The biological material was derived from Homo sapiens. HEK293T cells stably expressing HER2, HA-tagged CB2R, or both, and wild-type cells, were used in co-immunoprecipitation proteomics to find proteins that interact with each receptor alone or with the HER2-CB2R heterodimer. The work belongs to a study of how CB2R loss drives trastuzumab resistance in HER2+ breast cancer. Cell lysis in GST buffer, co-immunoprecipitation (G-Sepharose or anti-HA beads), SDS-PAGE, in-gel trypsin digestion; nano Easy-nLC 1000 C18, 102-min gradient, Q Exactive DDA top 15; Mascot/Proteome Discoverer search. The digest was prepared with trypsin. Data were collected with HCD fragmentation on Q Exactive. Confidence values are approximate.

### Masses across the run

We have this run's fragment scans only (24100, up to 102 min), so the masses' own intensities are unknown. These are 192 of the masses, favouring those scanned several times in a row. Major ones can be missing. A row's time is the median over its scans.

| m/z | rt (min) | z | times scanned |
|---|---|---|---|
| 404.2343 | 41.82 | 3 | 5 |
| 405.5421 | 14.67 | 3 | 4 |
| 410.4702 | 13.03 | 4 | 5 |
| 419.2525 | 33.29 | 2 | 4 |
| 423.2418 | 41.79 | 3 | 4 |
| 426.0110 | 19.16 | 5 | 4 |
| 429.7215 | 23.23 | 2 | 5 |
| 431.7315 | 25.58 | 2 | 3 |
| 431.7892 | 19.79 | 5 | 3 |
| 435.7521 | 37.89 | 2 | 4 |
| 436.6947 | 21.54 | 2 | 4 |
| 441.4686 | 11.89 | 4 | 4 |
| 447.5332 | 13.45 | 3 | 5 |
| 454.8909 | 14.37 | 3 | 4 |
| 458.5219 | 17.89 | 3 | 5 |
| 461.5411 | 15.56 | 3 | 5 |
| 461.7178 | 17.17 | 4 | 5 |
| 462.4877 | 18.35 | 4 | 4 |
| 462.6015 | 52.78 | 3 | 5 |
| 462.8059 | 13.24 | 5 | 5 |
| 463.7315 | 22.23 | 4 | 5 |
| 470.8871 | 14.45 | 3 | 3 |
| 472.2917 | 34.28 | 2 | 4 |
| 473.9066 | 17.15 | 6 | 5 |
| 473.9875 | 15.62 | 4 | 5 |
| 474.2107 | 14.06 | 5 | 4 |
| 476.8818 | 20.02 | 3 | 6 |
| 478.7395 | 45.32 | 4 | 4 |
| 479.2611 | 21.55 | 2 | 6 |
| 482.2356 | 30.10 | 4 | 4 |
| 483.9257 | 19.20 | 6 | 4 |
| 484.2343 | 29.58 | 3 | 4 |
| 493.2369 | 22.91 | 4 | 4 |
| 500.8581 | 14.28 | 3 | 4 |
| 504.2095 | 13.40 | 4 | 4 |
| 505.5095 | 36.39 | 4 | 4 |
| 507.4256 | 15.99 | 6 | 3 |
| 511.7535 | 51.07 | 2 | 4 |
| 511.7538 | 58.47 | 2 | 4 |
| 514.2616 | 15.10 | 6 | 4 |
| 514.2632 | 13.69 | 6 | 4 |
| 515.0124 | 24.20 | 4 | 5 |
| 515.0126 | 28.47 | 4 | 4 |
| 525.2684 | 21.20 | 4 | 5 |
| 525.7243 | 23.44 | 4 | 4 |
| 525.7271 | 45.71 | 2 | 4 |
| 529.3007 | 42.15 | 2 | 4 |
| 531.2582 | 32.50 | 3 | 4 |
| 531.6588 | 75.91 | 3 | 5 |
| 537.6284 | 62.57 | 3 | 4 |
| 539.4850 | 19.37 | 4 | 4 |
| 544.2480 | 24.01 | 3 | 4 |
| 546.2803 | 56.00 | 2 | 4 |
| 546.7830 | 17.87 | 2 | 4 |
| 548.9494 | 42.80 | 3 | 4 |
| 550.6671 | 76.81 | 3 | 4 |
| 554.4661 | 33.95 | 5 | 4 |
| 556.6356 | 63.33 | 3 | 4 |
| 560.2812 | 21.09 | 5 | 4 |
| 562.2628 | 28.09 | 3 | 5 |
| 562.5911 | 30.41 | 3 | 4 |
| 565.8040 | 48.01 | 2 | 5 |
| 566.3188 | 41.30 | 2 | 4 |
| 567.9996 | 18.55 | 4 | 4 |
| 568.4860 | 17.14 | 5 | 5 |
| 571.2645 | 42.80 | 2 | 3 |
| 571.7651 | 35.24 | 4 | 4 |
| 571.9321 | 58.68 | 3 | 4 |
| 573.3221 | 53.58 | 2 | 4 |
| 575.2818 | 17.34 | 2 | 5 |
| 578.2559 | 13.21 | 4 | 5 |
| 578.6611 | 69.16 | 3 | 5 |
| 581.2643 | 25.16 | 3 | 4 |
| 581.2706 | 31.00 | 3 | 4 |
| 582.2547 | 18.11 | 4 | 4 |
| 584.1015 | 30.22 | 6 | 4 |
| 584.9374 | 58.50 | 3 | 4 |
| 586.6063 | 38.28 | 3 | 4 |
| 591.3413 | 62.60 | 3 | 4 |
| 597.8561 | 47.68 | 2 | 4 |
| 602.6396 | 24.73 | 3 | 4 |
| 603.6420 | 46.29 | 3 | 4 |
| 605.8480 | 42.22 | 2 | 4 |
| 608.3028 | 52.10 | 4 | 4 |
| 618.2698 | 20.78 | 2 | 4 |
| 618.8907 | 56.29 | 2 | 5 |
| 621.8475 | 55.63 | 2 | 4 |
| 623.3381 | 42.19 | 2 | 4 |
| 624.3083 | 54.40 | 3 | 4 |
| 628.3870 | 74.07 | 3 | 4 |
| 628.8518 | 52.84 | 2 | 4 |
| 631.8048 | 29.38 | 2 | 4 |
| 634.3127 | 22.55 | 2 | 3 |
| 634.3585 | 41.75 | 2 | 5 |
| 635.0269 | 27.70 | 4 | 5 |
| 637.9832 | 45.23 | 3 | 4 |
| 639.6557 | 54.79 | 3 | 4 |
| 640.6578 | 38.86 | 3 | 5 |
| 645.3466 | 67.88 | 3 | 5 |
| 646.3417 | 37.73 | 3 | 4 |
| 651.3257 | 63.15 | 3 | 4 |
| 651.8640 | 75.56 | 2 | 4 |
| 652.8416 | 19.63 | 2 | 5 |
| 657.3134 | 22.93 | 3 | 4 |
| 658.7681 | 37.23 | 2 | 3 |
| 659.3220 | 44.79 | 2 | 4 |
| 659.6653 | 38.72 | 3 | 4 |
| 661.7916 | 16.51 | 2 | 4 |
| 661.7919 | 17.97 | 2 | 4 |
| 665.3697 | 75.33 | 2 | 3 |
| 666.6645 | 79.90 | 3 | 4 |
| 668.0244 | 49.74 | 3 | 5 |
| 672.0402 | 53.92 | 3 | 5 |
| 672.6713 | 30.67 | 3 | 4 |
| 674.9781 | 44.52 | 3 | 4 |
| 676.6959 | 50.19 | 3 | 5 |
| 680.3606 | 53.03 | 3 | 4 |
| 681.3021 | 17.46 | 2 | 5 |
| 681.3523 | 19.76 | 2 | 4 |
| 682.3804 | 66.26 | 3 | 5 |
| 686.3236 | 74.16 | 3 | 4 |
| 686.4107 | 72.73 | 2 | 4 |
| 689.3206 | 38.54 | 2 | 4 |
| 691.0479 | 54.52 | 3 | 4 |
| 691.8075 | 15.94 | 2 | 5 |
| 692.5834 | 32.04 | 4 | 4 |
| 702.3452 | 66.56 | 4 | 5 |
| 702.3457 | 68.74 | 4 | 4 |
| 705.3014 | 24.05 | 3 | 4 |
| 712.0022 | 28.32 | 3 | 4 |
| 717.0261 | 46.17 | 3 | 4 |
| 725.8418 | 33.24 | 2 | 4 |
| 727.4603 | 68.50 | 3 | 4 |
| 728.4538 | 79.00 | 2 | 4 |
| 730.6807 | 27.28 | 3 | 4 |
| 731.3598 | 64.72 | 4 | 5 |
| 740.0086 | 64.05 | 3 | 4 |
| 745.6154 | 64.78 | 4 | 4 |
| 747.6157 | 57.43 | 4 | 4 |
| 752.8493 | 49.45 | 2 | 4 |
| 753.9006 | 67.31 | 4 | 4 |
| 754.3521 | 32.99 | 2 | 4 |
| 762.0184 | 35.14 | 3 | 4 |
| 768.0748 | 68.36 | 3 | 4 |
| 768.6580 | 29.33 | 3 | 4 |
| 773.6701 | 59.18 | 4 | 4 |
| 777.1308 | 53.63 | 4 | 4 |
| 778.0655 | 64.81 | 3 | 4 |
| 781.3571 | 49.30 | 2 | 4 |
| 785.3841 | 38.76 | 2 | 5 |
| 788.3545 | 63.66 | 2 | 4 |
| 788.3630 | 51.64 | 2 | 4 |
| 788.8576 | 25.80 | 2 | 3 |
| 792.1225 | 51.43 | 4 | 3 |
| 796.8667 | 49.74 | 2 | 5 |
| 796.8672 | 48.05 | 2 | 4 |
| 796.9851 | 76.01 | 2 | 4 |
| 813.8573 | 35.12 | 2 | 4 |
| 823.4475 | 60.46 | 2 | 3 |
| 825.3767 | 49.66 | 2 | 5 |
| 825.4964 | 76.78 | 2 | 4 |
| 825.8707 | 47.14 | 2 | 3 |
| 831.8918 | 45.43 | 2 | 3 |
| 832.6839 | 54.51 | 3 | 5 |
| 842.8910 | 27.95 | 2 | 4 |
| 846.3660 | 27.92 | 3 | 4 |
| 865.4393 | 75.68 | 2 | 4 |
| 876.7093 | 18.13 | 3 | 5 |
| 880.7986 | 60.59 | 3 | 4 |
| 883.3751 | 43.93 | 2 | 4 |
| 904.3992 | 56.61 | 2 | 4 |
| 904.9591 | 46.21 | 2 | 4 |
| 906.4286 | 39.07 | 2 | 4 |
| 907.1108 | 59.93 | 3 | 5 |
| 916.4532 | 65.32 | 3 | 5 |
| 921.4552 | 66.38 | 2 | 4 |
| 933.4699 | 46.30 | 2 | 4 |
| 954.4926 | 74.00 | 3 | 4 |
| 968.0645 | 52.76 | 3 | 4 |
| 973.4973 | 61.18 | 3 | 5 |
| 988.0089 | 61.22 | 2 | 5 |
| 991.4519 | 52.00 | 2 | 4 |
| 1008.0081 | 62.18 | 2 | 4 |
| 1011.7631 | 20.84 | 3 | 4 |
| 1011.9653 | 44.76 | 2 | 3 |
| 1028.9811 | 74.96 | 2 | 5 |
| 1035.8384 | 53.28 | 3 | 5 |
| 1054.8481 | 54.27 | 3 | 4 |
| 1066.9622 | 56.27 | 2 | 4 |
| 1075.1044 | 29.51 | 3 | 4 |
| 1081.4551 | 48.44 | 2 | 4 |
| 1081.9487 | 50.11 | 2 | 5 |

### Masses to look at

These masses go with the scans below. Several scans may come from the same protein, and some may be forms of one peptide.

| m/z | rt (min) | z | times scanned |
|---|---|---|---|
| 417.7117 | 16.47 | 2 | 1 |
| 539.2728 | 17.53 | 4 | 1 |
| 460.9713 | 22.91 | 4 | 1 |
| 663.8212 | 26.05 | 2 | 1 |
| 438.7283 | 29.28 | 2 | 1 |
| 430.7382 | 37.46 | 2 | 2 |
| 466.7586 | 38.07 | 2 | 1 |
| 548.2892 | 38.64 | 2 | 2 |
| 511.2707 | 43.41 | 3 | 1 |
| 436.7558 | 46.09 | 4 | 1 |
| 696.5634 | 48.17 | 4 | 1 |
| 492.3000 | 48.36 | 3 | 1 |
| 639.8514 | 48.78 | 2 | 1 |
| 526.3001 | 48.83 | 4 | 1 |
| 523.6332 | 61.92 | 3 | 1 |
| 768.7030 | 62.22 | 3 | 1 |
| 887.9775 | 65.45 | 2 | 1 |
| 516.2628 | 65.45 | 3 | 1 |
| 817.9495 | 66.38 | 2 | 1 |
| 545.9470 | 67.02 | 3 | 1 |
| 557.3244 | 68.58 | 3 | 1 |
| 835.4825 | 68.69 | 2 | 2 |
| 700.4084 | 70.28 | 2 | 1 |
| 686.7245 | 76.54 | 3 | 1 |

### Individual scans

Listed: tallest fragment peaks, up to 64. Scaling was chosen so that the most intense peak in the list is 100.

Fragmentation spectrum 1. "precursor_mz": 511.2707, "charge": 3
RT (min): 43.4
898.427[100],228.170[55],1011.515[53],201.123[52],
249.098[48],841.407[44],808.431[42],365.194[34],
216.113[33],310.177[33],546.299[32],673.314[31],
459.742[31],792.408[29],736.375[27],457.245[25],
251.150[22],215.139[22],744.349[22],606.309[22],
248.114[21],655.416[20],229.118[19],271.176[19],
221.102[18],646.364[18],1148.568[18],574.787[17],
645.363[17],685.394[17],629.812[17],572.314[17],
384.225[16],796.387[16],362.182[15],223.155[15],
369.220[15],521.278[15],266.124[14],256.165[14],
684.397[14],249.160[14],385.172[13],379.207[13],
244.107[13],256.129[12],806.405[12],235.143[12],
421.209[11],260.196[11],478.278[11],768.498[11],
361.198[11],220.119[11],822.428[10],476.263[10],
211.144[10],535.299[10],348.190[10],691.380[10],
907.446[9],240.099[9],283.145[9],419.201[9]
Ions assigned: 228.170 = a2 | 256.165 = b2 | 310.177 = y2 | 365.194 = int. VQH | 379.207 = int. QHL | 384.225 = b3 | 385.172 = int. PATD | 421.209 = y7++ | 457.245 = y3 | 478.278 = int. VQHL | 521.278 = b4 | 574.787 = y10++ | 629.812 = y11-H2O++ | 673.314 = y5 | 691.380 = b6 | 744.349 = y6 | 841.407 = y7 | 898.427 = y8 | 1011.515 = y9 | 1148.568 = y10
Peptide matches:
  [+57.0215]-VVQHLGPATDFYK: 70%

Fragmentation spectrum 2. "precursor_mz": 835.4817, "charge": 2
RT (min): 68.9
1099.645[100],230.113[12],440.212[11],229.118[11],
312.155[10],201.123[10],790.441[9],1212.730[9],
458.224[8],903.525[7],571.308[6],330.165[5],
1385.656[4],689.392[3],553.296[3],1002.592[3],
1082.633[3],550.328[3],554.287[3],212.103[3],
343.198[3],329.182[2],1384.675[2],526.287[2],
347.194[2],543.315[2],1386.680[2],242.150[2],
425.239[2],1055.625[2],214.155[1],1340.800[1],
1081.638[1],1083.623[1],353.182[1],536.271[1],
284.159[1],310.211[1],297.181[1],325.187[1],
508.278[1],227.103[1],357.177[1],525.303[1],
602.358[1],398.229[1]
Ions assigned: 201.123 = a2 | 212.103 = int. TQ-H2O | 214.155 = int. QL-CO | 229.118 = b2 | 230.113 = int. TQ | 242.150 = int. QL | 310.211 = int. LPV | 312.155 = b3-H2O | 325.187 = int. LTQ-H2O | 329.182 = int. NTI | 330.165 = b3 | 343.198 = int. LTQ | 440.212 = b4-H2O | 458.224 = b4 | 543.315 = a5 | 550.328 = y10++ | 553.296 = b5-H2O | 554.287 = b5-NH3 | 571.308 = b5 | 602.358 = y5 | 689.392 = y6 | 790.441 = y7 | 903.525 = y8 | 1002.592 = y9 | 1081.638 = y10-H2O | 1099.645 = y10 | 1212.730 = y11 | 1340.800 = y12
Peptide matches:
  DLTQLPVITSNTIVR: 99%

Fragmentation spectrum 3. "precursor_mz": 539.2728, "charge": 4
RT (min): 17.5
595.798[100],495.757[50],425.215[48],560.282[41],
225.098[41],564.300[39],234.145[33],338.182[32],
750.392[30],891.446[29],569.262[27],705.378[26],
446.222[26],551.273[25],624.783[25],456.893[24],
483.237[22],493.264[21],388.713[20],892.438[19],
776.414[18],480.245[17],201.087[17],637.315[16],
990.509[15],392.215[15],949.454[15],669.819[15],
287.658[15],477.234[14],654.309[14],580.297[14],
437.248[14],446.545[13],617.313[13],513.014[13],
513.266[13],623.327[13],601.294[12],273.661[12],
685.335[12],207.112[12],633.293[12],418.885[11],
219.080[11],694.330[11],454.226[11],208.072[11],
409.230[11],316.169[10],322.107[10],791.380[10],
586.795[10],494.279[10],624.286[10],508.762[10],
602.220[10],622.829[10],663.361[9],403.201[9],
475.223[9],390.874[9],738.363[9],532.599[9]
Ions assigned: none
Peptide matches: none found

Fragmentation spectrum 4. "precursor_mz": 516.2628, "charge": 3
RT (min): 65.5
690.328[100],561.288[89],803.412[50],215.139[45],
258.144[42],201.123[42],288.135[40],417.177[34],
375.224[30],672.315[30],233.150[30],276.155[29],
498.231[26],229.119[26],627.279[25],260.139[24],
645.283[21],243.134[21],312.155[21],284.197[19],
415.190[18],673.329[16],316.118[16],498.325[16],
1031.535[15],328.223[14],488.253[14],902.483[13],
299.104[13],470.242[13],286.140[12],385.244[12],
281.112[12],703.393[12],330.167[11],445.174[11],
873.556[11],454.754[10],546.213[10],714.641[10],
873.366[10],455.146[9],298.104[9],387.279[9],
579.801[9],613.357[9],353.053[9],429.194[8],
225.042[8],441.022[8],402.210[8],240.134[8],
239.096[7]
Ions assigned: 201.123 = a2 | 215.139 = int. LE-CO | 229.119 = b2 | 243.134 = int. LE | 258.144 = y2-H2O | 260.139 = int. TW-CO | 276.155 = y2 | 286.140 = int. GEV | 288.135 = int. TW | 312.155 = b3-H2O | 330.167 = b3 | 375.224 = y3 | 402.210 = y7++ | 417.177 = int. TWE | 498.231 = b4-H2O | 561.288 = y5 | 627.279 = b5-H2O | 645.283 = b5 | 672.315 = y6-H2O | 690.328 = y6 | 803.412 = y7 | 902.483 = y8 | 1031.535 = y9
Peptide matches:
  EVTWEVLEGEVEK: 99%

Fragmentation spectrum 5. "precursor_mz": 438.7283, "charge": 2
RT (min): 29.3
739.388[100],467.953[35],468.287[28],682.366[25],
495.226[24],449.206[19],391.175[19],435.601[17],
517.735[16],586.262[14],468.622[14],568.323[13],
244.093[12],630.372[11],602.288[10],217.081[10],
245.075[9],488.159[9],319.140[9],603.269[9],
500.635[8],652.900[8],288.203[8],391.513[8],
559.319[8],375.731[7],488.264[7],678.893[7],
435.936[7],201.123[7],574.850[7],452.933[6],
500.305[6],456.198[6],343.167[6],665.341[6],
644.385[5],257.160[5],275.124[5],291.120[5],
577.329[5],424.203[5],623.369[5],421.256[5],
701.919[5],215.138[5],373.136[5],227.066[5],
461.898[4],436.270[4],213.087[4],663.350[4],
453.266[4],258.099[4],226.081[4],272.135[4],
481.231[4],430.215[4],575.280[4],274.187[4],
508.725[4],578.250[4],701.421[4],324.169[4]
Ions assigned: 257.160 = y2-NH3 | 274.187 = y2 | 291.120 = b3-H2O | 319.140 = int. GNF | 421.256 = y3 | 430.215 = p-NH3++ | 456.198 = b4 | 568.323 = y4 | 603.269 = b5 | 665.341 = y5-NH3 | 682.366 = y5 | 739.388 = y6
Peptide matches:
  HGNFFVR: 99%

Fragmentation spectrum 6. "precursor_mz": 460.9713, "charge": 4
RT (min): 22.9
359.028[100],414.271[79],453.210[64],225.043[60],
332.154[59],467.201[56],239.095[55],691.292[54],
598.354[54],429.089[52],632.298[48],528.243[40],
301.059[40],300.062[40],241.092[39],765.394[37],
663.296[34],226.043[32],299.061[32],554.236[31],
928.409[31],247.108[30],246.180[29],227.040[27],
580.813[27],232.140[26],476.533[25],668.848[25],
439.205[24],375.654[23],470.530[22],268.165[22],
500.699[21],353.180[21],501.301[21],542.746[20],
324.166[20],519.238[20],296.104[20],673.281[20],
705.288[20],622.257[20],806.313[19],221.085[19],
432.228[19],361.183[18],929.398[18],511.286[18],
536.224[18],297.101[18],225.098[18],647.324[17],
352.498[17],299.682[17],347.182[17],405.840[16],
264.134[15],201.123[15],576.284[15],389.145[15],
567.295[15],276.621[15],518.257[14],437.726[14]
Ions assigned: 225.098 = b4-H2O++ | 246.180 = y2 | 268.165 = int. PAV | 299.682 = y6++ | 353.180 = int. PSPA | 414.271 = y4 | 439.205 = a4 | 467.201 = b4 | 476.533 = b13+++ | 501.301 = y5 | 518.257 = y10-H2O++ | 536.224 = b5-H2O | 554.236 = b5 | 598.354 = y6 | 622.257 = b11++ | 663.296 = a6 | 673.281 = b6-H2O | 691.292 = b6 | 705.288 = b13-H2O++ | 928.409 = b9-H2O | 929.398 = b9-NH3
Peptide matches:
  [-17.0265]-QAFHSHPGTHC[+57.0215]PSPAVK: 90%

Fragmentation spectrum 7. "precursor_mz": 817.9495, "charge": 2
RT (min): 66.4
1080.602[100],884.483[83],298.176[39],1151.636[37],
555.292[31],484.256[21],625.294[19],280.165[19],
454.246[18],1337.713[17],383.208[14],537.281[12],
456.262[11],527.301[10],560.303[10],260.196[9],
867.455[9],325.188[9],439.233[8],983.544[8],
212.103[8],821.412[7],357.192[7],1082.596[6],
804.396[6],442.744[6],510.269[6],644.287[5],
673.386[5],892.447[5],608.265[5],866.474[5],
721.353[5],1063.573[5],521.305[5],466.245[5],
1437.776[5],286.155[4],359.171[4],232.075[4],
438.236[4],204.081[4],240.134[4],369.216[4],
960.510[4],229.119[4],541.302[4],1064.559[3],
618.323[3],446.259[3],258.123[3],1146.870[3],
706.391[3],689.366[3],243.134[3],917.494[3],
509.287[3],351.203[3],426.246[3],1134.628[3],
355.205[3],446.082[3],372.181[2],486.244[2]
Ions assigned: 212.103 = int. PN | 229.119 = int. DL | 258.123 = int. WA | 260.196 = y2 | 280.165 = b3-H2O | 286.155 = int. VW | 298.176 = b3 | 325.188 = int. PNL | 357.192 = int. VWA | 383.208 = int. PVW | 442.744 = y8++ | 446.259 = y4 | 454.246 = int. PVWA | 456.262 = a4 | 466.245 = b4-H2O | 484.256 = b4 | 510.269 = int. PNLNA | 521.305 = int. PVPNL | 537.281 = b5-H2O | 555.292 = b5 | 560.303 = y5 | 625.294 = int. PNLNAD | 673.386 = y6 | 866.474 = y8-H2O | 867.455 = y8-NH3 | 884.483 = y8 | 983.544 = y9 | 1063.573 = y10-NH3 | 1080.602 = y10 | 1151.636 = y11 | 1337.713 = y12
Peptide matches:
  TPVWAPVPNLNADLK: 99%

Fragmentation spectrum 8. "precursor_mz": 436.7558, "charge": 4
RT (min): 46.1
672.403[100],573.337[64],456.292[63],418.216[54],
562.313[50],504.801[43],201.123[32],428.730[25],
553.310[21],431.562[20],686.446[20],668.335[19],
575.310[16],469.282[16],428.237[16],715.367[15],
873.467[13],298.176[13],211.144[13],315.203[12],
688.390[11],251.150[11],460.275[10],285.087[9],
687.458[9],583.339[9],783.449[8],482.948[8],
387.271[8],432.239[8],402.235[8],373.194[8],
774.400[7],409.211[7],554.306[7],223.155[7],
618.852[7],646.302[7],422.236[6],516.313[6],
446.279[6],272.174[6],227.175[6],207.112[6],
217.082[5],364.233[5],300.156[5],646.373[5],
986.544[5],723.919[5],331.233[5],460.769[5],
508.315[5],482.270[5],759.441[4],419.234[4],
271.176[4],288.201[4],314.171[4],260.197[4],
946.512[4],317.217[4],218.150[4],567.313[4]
Ions assigned: 201.123 = y2-NH3 | 211.144 = b2 | 218.150 = y2 | 298.176 = b3 | 315.203 = y3 | 364.233 = int. ILH | 402.235 = y4 | 428.237 = y8-H2O++ | 428.730 = y8-NH3++ | 482.948 = y13+++ | 508.315 = b5 | 553.310 = y10-H2O++ | 562.313 = y10++ | 618.852 = y11++ | 646.302 = y6 | 723.919 = y13++ | 774.400 = y7 | 873.467 = y8 | 986.544 = y9
Peptide matches:
  PLSPILHIVKDESPAK: 99%

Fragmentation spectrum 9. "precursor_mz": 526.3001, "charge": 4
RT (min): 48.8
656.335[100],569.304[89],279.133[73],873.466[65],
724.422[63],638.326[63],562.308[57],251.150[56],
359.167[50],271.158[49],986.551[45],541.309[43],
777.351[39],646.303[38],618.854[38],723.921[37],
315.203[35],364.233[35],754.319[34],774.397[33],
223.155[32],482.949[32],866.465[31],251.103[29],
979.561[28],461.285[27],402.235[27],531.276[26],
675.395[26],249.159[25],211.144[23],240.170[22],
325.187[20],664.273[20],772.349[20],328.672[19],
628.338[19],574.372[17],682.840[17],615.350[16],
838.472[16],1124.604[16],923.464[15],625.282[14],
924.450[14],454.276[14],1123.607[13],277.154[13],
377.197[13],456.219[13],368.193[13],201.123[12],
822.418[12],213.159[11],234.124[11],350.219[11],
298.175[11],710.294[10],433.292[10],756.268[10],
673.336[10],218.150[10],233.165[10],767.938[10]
Against scan 8, the neutral mass is about 358.18 Da heavier. Recurring here: that scan's y6, y7, y8, y9, y10++, y11++, y13++ and y13+++.
Ions assigned: 201.123 = y2-NH3 | 211.144 = int. PL | 213.159 = int. IV | 218.150 = y2 | 223.155 = int. LH-CO | 251.150 = int. LH | 298.175 = y3-NH3 | 315.203 = y3 | 328.672 = b6++ | 350.219 = int. HIV | 359.167 = b3 | 364.233 = int. ILH | 368.193 = b7-H2O++ | 377.197 = b7++ | 402.235 = y4 | 454.276 = int. SRPL | 456.219 = b4 | 461.285 = int. PILH | 482.949 = y13+++ | 531.276 = y5 | 541.309 = a5 | 562.308 = y10++ | 569.304 = b5 | 574.372 = int. PILHI | 615.350 = b11++ | 618.854 = y11++ | 628.338 = a6 | 638.326 = b6-H2O | 646.303 = y6 | 656.335 = b6 | 675.395 = y12++ | 723.921 = y13++ | 724.422 = y13++ iso1 | 774.397 = y7 | 838.472 = a8 | 866.465 = b8 | 873.466 = y8 | 979.561 = b9 | 986.551 = y9 | 1123.607 = y10 | 1124.604 = y10 iso1
Peptide matches:
  DSRPLSPILHIVKDESPAK: 99%

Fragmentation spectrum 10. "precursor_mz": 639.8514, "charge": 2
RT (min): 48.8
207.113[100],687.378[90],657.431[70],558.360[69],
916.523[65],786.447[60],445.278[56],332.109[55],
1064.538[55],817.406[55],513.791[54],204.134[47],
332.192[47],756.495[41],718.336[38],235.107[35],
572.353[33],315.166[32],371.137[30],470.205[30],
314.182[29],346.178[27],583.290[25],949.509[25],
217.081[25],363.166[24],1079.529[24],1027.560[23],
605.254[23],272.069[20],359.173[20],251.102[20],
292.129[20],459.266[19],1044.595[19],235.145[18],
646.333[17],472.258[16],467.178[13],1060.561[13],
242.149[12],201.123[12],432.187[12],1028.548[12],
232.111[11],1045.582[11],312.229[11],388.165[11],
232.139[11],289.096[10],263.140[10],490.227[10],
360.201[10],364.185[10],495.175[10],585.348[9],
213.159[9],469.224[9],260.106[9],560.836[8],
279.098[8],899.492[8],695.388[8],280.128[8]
Ions assigned: 204.134 = y2 | 207.113 = a2 | 213.159 = int. VL | 232.111 = int. C[+57.0215]V-CO | 235.107 = b2 | 242.149 = int. LQ | 260.106 = int. C[+57.0215]V | 289.096 = int. QC[+57.0215] | 292.129 = int. YQ | 312.229 = int. VVL | 314.182 = y3-H2O | 315.166 = y3-NH3 | 332.192 = y3 | 359.173 = int. C[+57.0215]VV | 363.166 = b3 | 388.165 = int. QC[+57.0215]V | 445.278 = y4 | 472.258 = int. C[+57.0215]VVL | 558.360 = y5 | 657.431 = y6 | 756.495 = y7 | 899.492 = y8-NH3 | 916.523 = y8 | 1027.560 = y9-NH3 | 1044.595 = y9
Peptide matches:
  AYQC[+57.0215]VVLLQGK: 99%
Looks chimeric with: SEDYVDIVQGR, charge 2, m/z 640.81; its peaks: 217.081 = b2 | 232.139 = y2 | 332.109 = b3 | 360.201 = y3 | 459.266 = y4 | 495.175 = b4 | 572.353 = y5 | 687.378 = y6 | 786.447 = y7 | 949.509 = y8 | 1064.538 = y9

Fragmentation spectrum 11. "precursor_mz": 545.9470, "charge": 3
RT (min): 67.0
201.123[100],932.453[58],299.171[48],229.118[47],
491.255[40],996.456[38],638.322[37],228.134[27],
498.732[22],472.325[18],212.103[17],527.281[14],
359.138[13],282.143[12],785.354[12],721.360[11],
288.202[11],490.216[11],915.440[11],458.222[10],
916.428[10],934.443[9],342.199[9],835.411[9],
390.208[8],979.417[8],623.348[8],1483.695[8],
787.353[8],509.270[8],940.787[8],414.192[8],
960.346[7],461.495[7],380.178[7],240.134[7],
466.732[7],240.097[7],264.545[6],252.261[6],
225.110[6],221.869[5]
Ions assigned: 201.123 = a2 | 212.103 = int. PN | 228.134 = int. LN | 229.118 = b2 | 299.171 = int. LNA | 342.199 = b3 | 359.138 = int. PNM[+15.9949] | 390.208 = y3 | 466.732 = y8-CH4SO++ | 490.216 = y8-NH3++ | 491.255 = y4 | 498.732 = y8++ | 509.270 = b5-H2O | 527.281 = b5 | 623.348 = b6-NH3 | 638.322 = y5 | 721.360 = y6-CH4SO | 785.354 = y6 | 932.453 = y8-CH4SO | 979.417 = y8-NH3 | 996.456 = y8
Peptide matches:
  DLLNALPNM[+15.9949]FTNTR: 99%

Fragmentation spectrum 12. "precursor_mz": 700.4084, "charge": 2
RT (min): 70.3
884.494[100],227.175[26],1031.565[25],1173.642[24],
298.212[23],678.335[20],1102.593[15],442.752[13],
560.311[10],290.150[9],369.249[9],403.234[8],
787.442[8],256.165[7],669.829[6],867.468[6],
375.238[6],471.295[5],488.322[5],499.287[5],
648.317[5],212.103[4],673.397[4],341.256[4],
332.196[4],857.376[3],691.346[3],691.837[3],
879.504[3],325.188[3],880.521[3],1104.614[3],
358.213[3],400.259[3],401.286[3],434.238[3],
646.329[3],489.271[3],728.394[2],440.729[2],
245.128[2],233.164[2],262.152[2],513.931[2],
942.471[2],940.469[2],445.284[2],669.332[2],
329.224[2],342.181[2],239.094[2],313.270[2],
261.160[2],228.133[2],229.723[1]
Ions assigned: 212.103 = int. PN | 227.175 = b2 | 228.133 = int. NL | 245.128 = y2-NH3 | 256.165 = int. LAA | 262.152 = y2 | 290.150 = int. AAF | 298.212 = b3 | 325.188 = int. PNL | 341.256 = a4 | 358.213 = y3-NH3 | 369.249 = b4 | 375.238 = y3 | 403.234 = int. LAAF | 434.238 = y8-NH3++ | 442.752 = y8++ | 489.271 = y4 | 560.311 = y5 | 673.397 = y6 | 787.442 = y7 | 867.468 = y8-NH3 | 884.494 = y8 | 1031.565 = y9 | 1102.593 = y10 | 1173.642 = y11
Peptide matches:
  LLAAFPNLANLSR: 99%

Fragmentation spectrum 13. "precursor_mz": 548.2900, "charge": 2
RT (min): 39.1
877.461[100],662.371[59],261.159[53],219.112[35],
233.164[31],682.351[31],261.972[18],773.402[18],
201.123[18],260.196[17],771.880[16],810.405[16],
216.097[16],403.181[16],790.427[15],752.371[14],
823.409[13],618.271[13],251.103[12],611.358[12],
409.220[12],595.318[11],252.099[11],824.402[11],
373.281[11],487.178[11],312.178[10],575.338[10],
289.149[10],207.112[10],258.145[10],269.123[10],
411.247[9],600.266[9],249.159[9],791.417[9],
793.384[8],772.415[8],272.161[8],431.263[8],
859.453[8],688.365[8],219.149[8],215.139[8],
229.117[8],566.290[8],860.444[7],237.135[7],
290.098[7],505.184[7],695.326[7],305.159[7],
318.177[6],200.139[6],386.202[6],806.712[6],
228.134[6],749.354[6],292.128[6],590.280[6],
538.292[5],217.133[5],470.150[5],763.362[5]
Ions assigned: 219.112 = b2 | 260.196 = y2 | 290.098 = int. SSD | 373.281 = y3 | 403.181 = int. SSDL | 575.338 = y5 | 662.371 = y6 | 772.415 = y7-H2O | 773.402 = y7-NH3 | 790.427 = y7 | 859.453 = y8-H2O | 877.461 = y8
Peptide matches:
  AFSQSSDLIK: 99%

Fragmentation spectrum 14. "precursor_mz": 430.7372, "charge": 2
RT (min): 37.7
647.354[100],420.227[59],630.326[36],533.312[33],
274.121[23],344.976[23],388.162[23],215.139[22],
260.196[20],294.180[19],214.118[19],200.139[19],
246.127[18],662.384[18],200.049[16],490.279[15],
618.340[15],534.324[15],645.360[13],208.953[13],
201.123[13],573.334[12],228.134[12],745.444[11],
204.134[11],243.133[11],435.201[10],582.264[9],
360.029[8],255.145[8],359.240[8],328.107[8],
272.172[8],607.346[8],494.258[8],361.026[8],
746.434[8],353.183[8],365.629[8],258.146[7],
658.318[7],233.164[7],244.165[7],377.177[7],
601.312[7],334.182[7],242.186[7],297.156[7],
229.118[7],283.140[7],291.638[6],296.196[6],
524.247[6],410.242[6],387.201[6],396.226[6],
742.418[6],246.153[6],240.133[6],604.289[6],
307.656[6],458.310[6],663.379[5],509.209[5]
Ions assigned: 214.118 = b3 | 242.186 = y2-H2O | 260.196 = y2 | 388.162 = int. NIC[+57.0215] | 420.227 = y3 | 533.312 = y4 | 630.326 = y5-NH3 | 647.354 = y5
Peptide matches:
  GGVNIC[+57.0215]LK: 98%

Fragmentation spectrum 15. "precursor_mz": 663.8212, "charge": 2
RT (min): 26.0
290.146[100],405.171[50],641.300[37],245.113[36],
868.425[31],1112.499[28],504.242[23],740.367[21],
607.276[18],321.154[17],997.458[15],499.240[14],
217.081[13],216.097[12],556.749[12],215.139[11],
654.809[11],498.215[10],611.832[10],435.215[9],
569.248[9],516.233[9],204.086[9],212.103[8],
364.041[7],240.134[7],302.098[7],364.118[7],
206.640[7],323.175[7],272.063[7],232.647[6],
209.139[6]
Ions assigned: 215.139 = b2 | 217.081 = int. TD | 290.146 = y2 | 302.098 = int. DEG | 405.171 = y3 | 498.215 = b5-H2O | 499.240 = y9++ | 504.242 = y4 | 516.233 = b5 | 556.749 = y10++ | 607.276 = y11++ | 641.300 = y5 | 654.809 = p-H2O++ | 740.367 = y6 | 868.425 = y8 | 997.458 = y9 | 1112.499 = y10
Peptide matches:
  LTDEGAVHVN[+0.9840]DR: 99%

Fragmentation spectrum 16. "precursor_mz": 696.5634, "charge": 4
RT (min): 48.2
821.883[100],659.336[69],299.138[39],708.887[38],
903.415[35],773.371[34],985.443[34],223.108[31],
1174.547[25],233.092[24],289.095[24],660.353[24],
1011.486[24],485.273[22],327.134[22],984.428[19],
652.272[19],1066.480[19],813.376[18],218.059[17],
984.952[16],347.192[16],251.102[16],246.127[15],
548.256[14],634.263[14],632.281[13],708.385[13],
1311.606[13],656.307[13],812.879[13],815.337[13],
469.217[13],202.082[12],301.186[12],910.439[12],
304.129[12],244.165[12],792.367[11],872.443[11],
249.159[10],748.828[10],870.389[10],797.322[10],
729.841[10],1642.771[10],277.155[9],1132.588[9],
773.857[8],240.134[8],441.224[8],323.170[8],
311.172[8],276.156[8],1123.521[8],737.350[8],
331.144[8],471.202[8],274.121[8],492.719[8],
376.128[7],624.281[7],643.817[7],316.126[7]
Ions assigned: 218.059 = int. GC[+57.0215] | 223.108 = a2 | 233.092 = b2-H2O | 246.127 = int. C[+57.0215]I-CO | 249.159 = int. IY-CO | 251.102 = b2 | 274.121 = int. C[+57.0215]I | 276.156 = y2 | 277.155 = int. IY | 289.095 = int. AGC[+57.0215] | 299.138 = int. YY-CO | 304.129 = b3-H2O | 327.134 = int. YY | 331.144 = int. GC[+57.0215]I | 347.192 = y3 | 376.128 = int. SAGC[+57.0215] | 469.217 = int. PSFH | 548.256 = y14+++ | 624.281 = a6 | 632.281 = int. PSFHY | 634.263 = b6-H2O | 652.272 = b6 | 656.307 = y11++ | 659.336 = y6 | 729.841 = y12++ | 773.371 = y7 | 797.322 = b7-H2O | 812.879 = y14-H2O++ | 813.376 = y14-NH3++ | 815.337 = b7 | 821.883 = y14++ | 903.415 = y15++ | 910.439 = y8 | 984.952 = y16++ | 1011.486 = y9 | 1066.480 = y17++ | 1174.547 = y10 | 1311.606 = y11 | 1642.771 = y14
Peptide matches:
  YSAGC[+57.0215]IYYYPSFHYTHNPSQAEK: 99%

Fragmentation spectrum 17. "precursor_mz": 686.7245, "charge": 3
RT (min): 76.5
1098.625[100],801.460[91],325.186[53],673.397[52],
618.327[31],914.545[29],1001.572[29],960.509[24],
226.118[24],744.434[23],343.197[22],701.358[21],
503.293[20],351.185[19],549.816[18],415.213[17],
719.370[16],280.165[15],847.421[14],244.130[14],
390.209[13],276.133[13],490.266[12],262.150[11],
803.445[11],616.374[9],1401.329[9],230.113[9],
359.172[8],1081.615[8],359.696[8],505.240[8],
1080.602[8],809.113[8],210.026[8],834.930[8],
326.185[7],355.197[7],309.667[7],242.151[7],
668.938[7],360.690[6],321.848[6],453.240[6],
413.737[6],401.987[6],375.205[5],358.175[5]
Ions assigned: 226.118 = b2-H2O | 230.113 = int. QT | 242.151 = int. QL | 244.130 = b2 | 262.150 = y2 | 276.133 = int. FQ | 325.186 = b3-H2O | 343.197 = b3 | 355.197 = int. PSLG | 358.175 = int. QTQ | 375.205 = int. VFQ | 390.209 = y3 | 490.266 = b4 | 503.293 = y4 | 505.240 = int. FQTQ | 549.816 = y11++ | 616.374 = y5 | 618.327 = b5 | 673.397 = y6 | 701.358 = b6-H2O | 719.370 = b6 | 744.434 = y7 | 801.460 = y8 | 847.421 = b7 | 914.545 = y9 | 960.509 = b8 | 1001.572 = y10 | 1080.602 = y11-H2O | 1081.615 = y11-NH3 | 1098.625 = y11
Peptide matches:
  [+57.0215]-VSVFQTQLPSLGAGLLQSR: 40%

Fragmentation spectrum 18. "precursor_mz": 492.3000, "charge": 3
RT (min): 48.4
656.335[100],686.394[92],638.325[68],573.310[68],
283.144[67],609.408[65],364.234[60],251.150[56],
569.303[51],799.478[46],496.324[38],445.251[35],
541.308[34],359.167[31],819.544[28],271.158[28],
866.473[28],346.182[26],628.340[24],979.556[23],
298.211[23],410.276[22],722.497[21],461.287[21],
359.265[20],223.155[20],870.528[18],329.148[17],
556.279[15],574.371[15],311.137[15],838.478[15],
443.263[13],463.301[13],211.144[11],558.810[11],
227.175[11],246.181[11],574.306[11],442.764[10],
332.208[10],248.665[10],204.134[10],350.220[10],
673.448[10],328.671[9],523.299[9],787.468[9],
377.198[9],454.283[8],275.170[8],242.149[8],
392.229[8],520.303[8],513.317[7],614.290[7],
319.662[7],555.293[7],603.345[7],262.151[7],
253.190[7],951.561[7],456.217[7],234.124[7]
Compared with scan 9, this peptide measures about 627.29 Da lighter. Recurring here: scan 9's b3, b4, b5, b6, b6++, b7++, b8 and b9. Moved by the same mass, divided by the ion's charge: scan 9's y9 to 359.265 (y3 here), y10 to 496.324 (y4 here), y10++ to 248.665 (y4++ here), y13++ to 410.276 (y7++ here).
Ions assigned: 246.181 = y2 | 248.665 = y4++ | 319.662 = b6-H2O++ | 328.671 = b6++ | 350.220 = int. HIV | 359.167 = b3 | 359.265 = y3 | 364.234 = int. ILH | 377.198 = b7++ | 410.276 = y7++ | 456.217 = b4 | 461.287 = int. PILH | 463.301 = int. LHIV | 496.324 = y4 | 541.308 = a5 | 558.810 = b10++ | 569.303 = b5 | 574.371 = int. PILHI | 609.408 = y5 | 628.340 = a6 | 638.325 = b6-H2O | 656.335 = b6 | 722.497 = y6 | 819.544 = y7 | 838.478 = a8 | 866.473 = b8 | 951.561 = a9 | 979.556 = b9
Peptide matches:
  DSRPLSPILHIVK: 99%

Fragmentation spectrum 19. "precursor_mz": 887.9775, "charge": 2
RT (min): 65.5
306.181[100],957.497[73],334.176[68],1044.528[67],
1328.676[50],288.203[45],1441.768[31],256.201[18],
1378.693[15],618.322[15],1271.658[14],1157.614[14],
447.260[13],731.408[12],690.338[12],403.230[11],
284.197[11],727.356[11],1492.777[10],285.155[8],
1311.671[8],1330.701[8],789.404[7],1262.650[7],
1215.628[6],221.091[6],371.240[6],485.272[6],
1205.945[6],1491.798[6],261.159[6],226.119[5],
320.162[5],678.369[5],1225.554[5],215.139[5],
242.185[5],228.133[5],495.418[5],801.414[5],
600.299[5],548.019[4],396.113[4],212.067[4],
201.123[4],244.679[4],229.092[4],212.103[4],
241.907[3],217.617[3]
Ions assigned: 201.123 = int. LS | 228.133 = int. NL | 285.155 = int. IGN | 288.203 = y2 | 306.181 = a2 | 334.176 = b2 | 403.230 = y3 | 447.260 = b3 | 618.322 = b5 | 690.338 = y6 | 731.408 = b6 | 789.404 = y7 | 801.414 = b7-NH3 | 957.497 = y9 | 1044.528 = y10 | 1157.614 = y11 | 1271.658 = y12 | 1328.676 = y13 | 1441.768 = y14
Peptide matches:
  [+57.0215]-LYIGNLSPAVTADDLR: 70%

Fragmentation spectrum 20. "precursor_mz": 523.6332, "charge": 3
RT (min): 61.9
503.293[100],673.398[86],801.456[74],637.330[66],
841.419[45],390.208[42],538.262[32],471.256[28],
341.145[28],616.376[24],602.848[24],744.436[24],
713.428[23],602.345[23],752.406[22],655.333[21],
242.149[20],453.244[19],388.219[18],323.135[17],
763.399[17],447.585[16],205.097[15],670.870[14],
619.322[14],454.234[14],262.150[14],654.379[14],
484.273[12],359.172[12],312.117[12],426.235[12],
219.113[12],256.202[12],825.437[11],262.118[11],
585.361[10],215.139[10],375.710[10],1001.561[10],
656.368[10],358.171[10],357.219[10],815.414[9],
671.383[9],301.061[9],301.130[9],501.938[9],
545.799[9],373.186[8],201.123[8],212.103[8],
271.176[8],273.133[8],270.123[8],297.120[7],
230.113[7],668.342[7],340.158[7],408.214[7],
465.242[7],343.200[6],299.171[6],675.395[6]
Ions assigned: 201.123 = int. SL | 212.103 = b2-H2O | 230.113 = b2 | 242.149 = int. QL | 262.150 = y2 | 299.171 = int. LGAG | 340.158 = b3-H2O | 341.145 = b3-NH3 | 343.200 = int. TQL | 358.171 = b3 | 373.186 = y3-NH3 | 390.208 = y3 | 426.235 = int. QLPS | 453.244 = b4-H2O | 454.234 = b4-NH3 | 471.256 = b4 | 503.293 = y4 | 616.376 = y5 | 637.330 = b6-H2O | 655.333 = b6 | 656.368 = y6-NH3 | 673.398 = y6 | 744.436 = y7 | 801.456 = y8 | 825.437 = b8 | 1001.561 = y10
Peptide matches:
  QTQLPSLGAGLLQSR: 99%

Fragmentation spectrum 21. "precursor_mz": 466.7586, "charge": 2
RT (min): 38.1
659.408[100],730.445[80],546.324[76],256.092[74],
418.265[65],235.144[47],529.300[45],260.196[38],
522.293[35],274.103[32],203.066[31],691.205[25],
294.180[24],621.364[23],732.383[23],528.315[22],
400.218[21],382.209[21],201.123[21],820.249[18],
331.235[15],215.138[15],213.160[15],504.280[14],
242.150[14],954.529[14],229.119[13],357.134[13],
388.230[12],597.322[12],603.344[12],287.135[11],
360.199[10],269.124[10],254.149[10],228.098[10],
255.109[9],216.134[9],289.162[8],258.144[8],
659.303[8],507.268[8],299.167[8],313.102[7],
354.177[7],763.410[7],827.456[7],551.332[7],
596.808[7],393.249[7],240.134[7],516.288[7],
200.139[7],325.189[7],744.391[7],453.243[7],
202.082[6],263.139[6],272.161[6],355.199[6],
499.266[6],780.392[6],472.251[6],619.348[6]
Ions assigned: 201.123 = y4-NH3++ | 203.066 = b2 | 242.150 = int. LQ | 254.149 = int. SAL-H2O | 256.092 = b3-H2O | 260.196 = y2 | 269.124 = int. QSA-H2O | 272.161 = int. SAL | 274.103 = b3 | 287.135 = int. QSA | 331.235 = y3 | 400.218 = int. SALQ | 418.265 = y4 | 528.315 = y5-H2O | 529.300 = y5-NH3 | 546.324 = y5 | 659.408 = y6 | 730.445 = y7
Peptide matches:
  DSALQSALK: 99%

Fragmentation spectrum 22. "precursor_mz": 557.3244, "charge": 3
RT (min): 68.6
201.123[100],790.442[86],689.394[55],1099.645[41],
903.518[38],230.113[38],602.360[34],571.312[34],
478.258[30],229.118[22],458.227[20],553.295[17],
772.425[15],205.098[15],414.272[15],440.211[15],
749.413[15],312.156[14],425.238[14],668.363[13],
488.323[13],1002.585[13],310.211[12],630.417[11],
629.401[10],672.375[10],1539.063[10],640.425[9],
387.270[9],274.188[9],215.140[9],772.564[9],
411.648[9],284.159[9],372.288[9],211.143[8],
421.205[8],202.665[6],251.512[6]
Same neutral mass as scan 2, in a different charge state and at about the same time. Shared peaks include that scan's b4, b5, y5, y6, y7, y8, y9 and y10.
Ions assigned: 201.123 = a2 | 211.143 = int. LP | 215.140 = int. LT | 229.118 = b2 | 230.113 = int. TQ | 274.188 = y2 | 310.211 = int. LPV | 312.156 = b3-H2O | 387.270 = y3 | 440.211 = b4-H2O | 458.227 = b4 | 488.323 = y4 | 553.295 = b5-H2O | 571.312 = b5 | 602.360 = y5 | 668.363 = b6 | 672.375 = y6-NH3 | 689.394 = y6 | 749.413 = b7-H2O | 772.425 = y7-H2O | 790.442 = y7 | 903.518 = y8 | 1002.585 = y9 | 1099.645 = y10
Peptide matches:
  DLTQLPVITSNTIVR: 99%

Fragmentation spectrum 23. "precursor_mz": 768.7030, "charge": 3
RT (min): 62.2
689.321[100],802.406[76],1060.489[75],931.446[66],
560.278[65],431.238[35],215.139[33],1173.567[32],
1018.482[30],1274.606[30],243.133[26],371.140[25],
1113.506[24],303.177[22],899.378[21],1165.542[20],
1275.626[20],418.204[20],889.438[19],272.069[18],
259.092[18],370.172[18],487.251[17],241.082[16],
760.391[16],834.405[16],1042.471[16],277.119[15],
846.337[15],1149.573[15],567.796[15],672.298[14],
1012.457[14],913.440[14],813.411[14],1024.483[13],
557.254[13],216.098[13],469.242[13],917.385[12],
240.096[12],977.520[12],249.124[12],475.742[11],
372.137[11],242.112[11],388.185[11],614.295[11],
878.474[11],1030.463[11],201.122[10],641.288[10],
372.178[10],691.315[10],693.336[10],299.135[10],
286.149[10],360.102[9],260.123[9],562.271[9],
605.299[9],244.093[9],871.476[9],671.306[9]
Ions assigned: 215.139 = int. LT | 216.098 = int. ASG | 241.082 = int. EE-H2O | 242.112 = b3-H2O | 243.133 = int. LE | 259.092 = int. EE | 260.123 = b3 | 286.149 = y2-NH3 | 299.135 = b4-H2O | 303.177 = y2 | 360.102 = int. DED | 370.172 = b5-H2O | 372.178 = int. LEE | 388.185 = b5 | 431.238 = y3 | 469.242 = b6-H2O | 487.251 = b6 | 560.278 = y4 | 671.306 = y5-H2O | 672.298 = y5-NH3 | 689.321 = y5 | 802.406 = y6 | 899.378 = b10-H2O | 913.440 = y7-H2O | 917.385 = b10 | 931.446 = y7 | 1012.457 = b11-H2O | 1030.463 = b11 | 1042.471 = y8-H2O | 1060.489 = y8 | 1113.506 = b12-H2O | 1173.567 = y9
Peptide matches:
  TASGAVDEDALTLEELEEQQR: 99%

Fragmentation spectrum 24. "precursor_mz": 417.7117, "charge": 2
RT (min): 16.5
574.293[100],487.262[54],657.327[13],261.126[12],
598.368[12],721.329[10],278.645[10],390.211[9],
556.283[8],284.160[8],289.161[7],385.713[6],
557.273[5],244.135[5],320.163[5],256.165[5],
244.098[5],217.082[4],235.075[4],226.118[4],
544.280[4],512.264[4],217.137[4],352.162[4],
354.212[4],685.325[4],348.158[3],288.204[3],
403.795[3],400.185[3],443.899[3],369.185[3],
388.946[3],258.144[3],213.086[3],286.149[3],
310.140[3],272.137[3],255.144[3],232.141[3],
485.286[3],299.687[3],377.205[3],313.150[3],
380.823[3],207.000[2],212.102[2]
Ions assigned: 232.141 = y2 | 235.075 = int. M[+15.9949]S | 244.135 = y5++ | 261.126 = b2 | 272.137 = y3-NH3 | 278.645 = y6-H2O++ | 284.160 = b3-CH4SO | 289.161 = y3 | 313.150 = int. PTGG | 320.163 = a3 | 348.158 = b3 | 352.162 = y7-H2O++ | 385.713 = p-CH4SO++ | 390.211 = y4 | 487.262 = y5 | 556.283 = y6-H2O | 557.273 = y6-NH3 | 574.293 = y6 | 657.327 = y7-CH4SO | 721.329 = y7
Peptide matches:
  LM[+15.9949]SPTGGR: 99%

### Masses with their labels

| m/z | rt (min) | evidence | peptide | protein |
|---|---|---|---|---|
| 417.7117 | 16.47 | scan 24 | LM[+15.9949]SPTGGR | SEC24B (or a close relative) |
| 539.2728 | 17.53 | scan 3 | no label | - |
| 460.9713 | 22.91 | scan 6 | [-17.0265]-QAFHSHPGTHC[+57.0215]PSPAVK | ERAL1 |
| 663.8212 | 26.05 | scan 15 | LTDEGAVHVN[+0.9840]DR | SEC24B |
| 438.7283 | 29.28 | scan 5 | HGNFFVR | SEC24B (or a close relative) |
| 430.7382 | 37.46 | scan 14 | GGVNIC[+57.0215]LK | INPP5K |
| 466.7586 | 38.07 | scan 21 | DSALQSALK | PTCD1 |
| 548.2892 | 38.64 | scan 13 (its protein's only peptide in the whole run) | AFSQSSDLIK | ZNF768 (rests on one peptide) |
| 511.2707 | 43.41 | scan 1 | [+57.0215]-VVQHLGPATDFYK (uncertain) | SEC24B, if the peptide is right |
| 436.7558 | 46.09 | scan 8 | PLSPILHIVKDESPAK | SEC24B |
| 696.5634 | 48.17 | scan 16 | YSAGC[+57.0215]IYYYPSFHYTHNPSQAEK | SEC24B |
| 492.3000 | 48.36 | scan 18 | DSRPLSPILHIVK | SEC24B |
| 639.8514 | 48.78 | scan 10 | AYQC[+57.0215]VVLLQGK | RARS1 |
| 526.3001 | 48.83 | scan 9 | DSRPLSPILHIVKDESPAK | SEC24B |
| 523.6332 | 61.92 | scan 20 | QTQLPSLGAGLLQSR | SEC24B |
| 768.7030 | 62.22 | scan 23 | TASGAVDEDALTLEELEEQQR | ZCCHC8 |
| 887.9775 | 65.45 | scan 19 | [+57.0215]-LYIGNLSPAVTADDLR (uncertain) | IGF2BP2, if the peptide is right |
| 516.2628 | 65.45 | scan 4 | EVTWEVLEGEVEK | SSB |
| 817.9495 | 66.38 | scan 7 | TPVWAPVPNLNADLK | SEC24B |
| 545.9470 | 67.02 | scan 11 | DLLNALPNM[+15.9949]FTNTR | SEC24B |
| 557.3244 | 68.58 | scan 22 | DLTQLPVITSNTIVR | SEC24B |
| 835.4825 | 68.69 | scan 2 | DLTQLPVITSNTIVR | SEC24B |
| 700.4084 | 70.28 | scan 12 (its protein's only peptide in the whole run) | LLAAFPNLANLSR | KLHDC10 (rests on one peptide) |
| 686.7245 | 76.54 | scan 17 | [+57.0215]-VSVFQTQLPSLGAGLLQSR (only a guess) | SEC24B, if the peptide is right |

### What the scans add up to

- Scans 2, 5, 7, 8, 9, 11, 15, 16, 18, 20, 22 and 24: 11 peptides of Protein transport protein Sec24B (SEC24B, O95487). These scans cover residues 537-551, 590-604, 771-784, 800-807, 812-826, 883-905, 938-944, 1127-1138 and 1219-1237 of its 1268 residues. 2 of the peptides could also come from a close relative. Scans 1 and 17 may belong here too.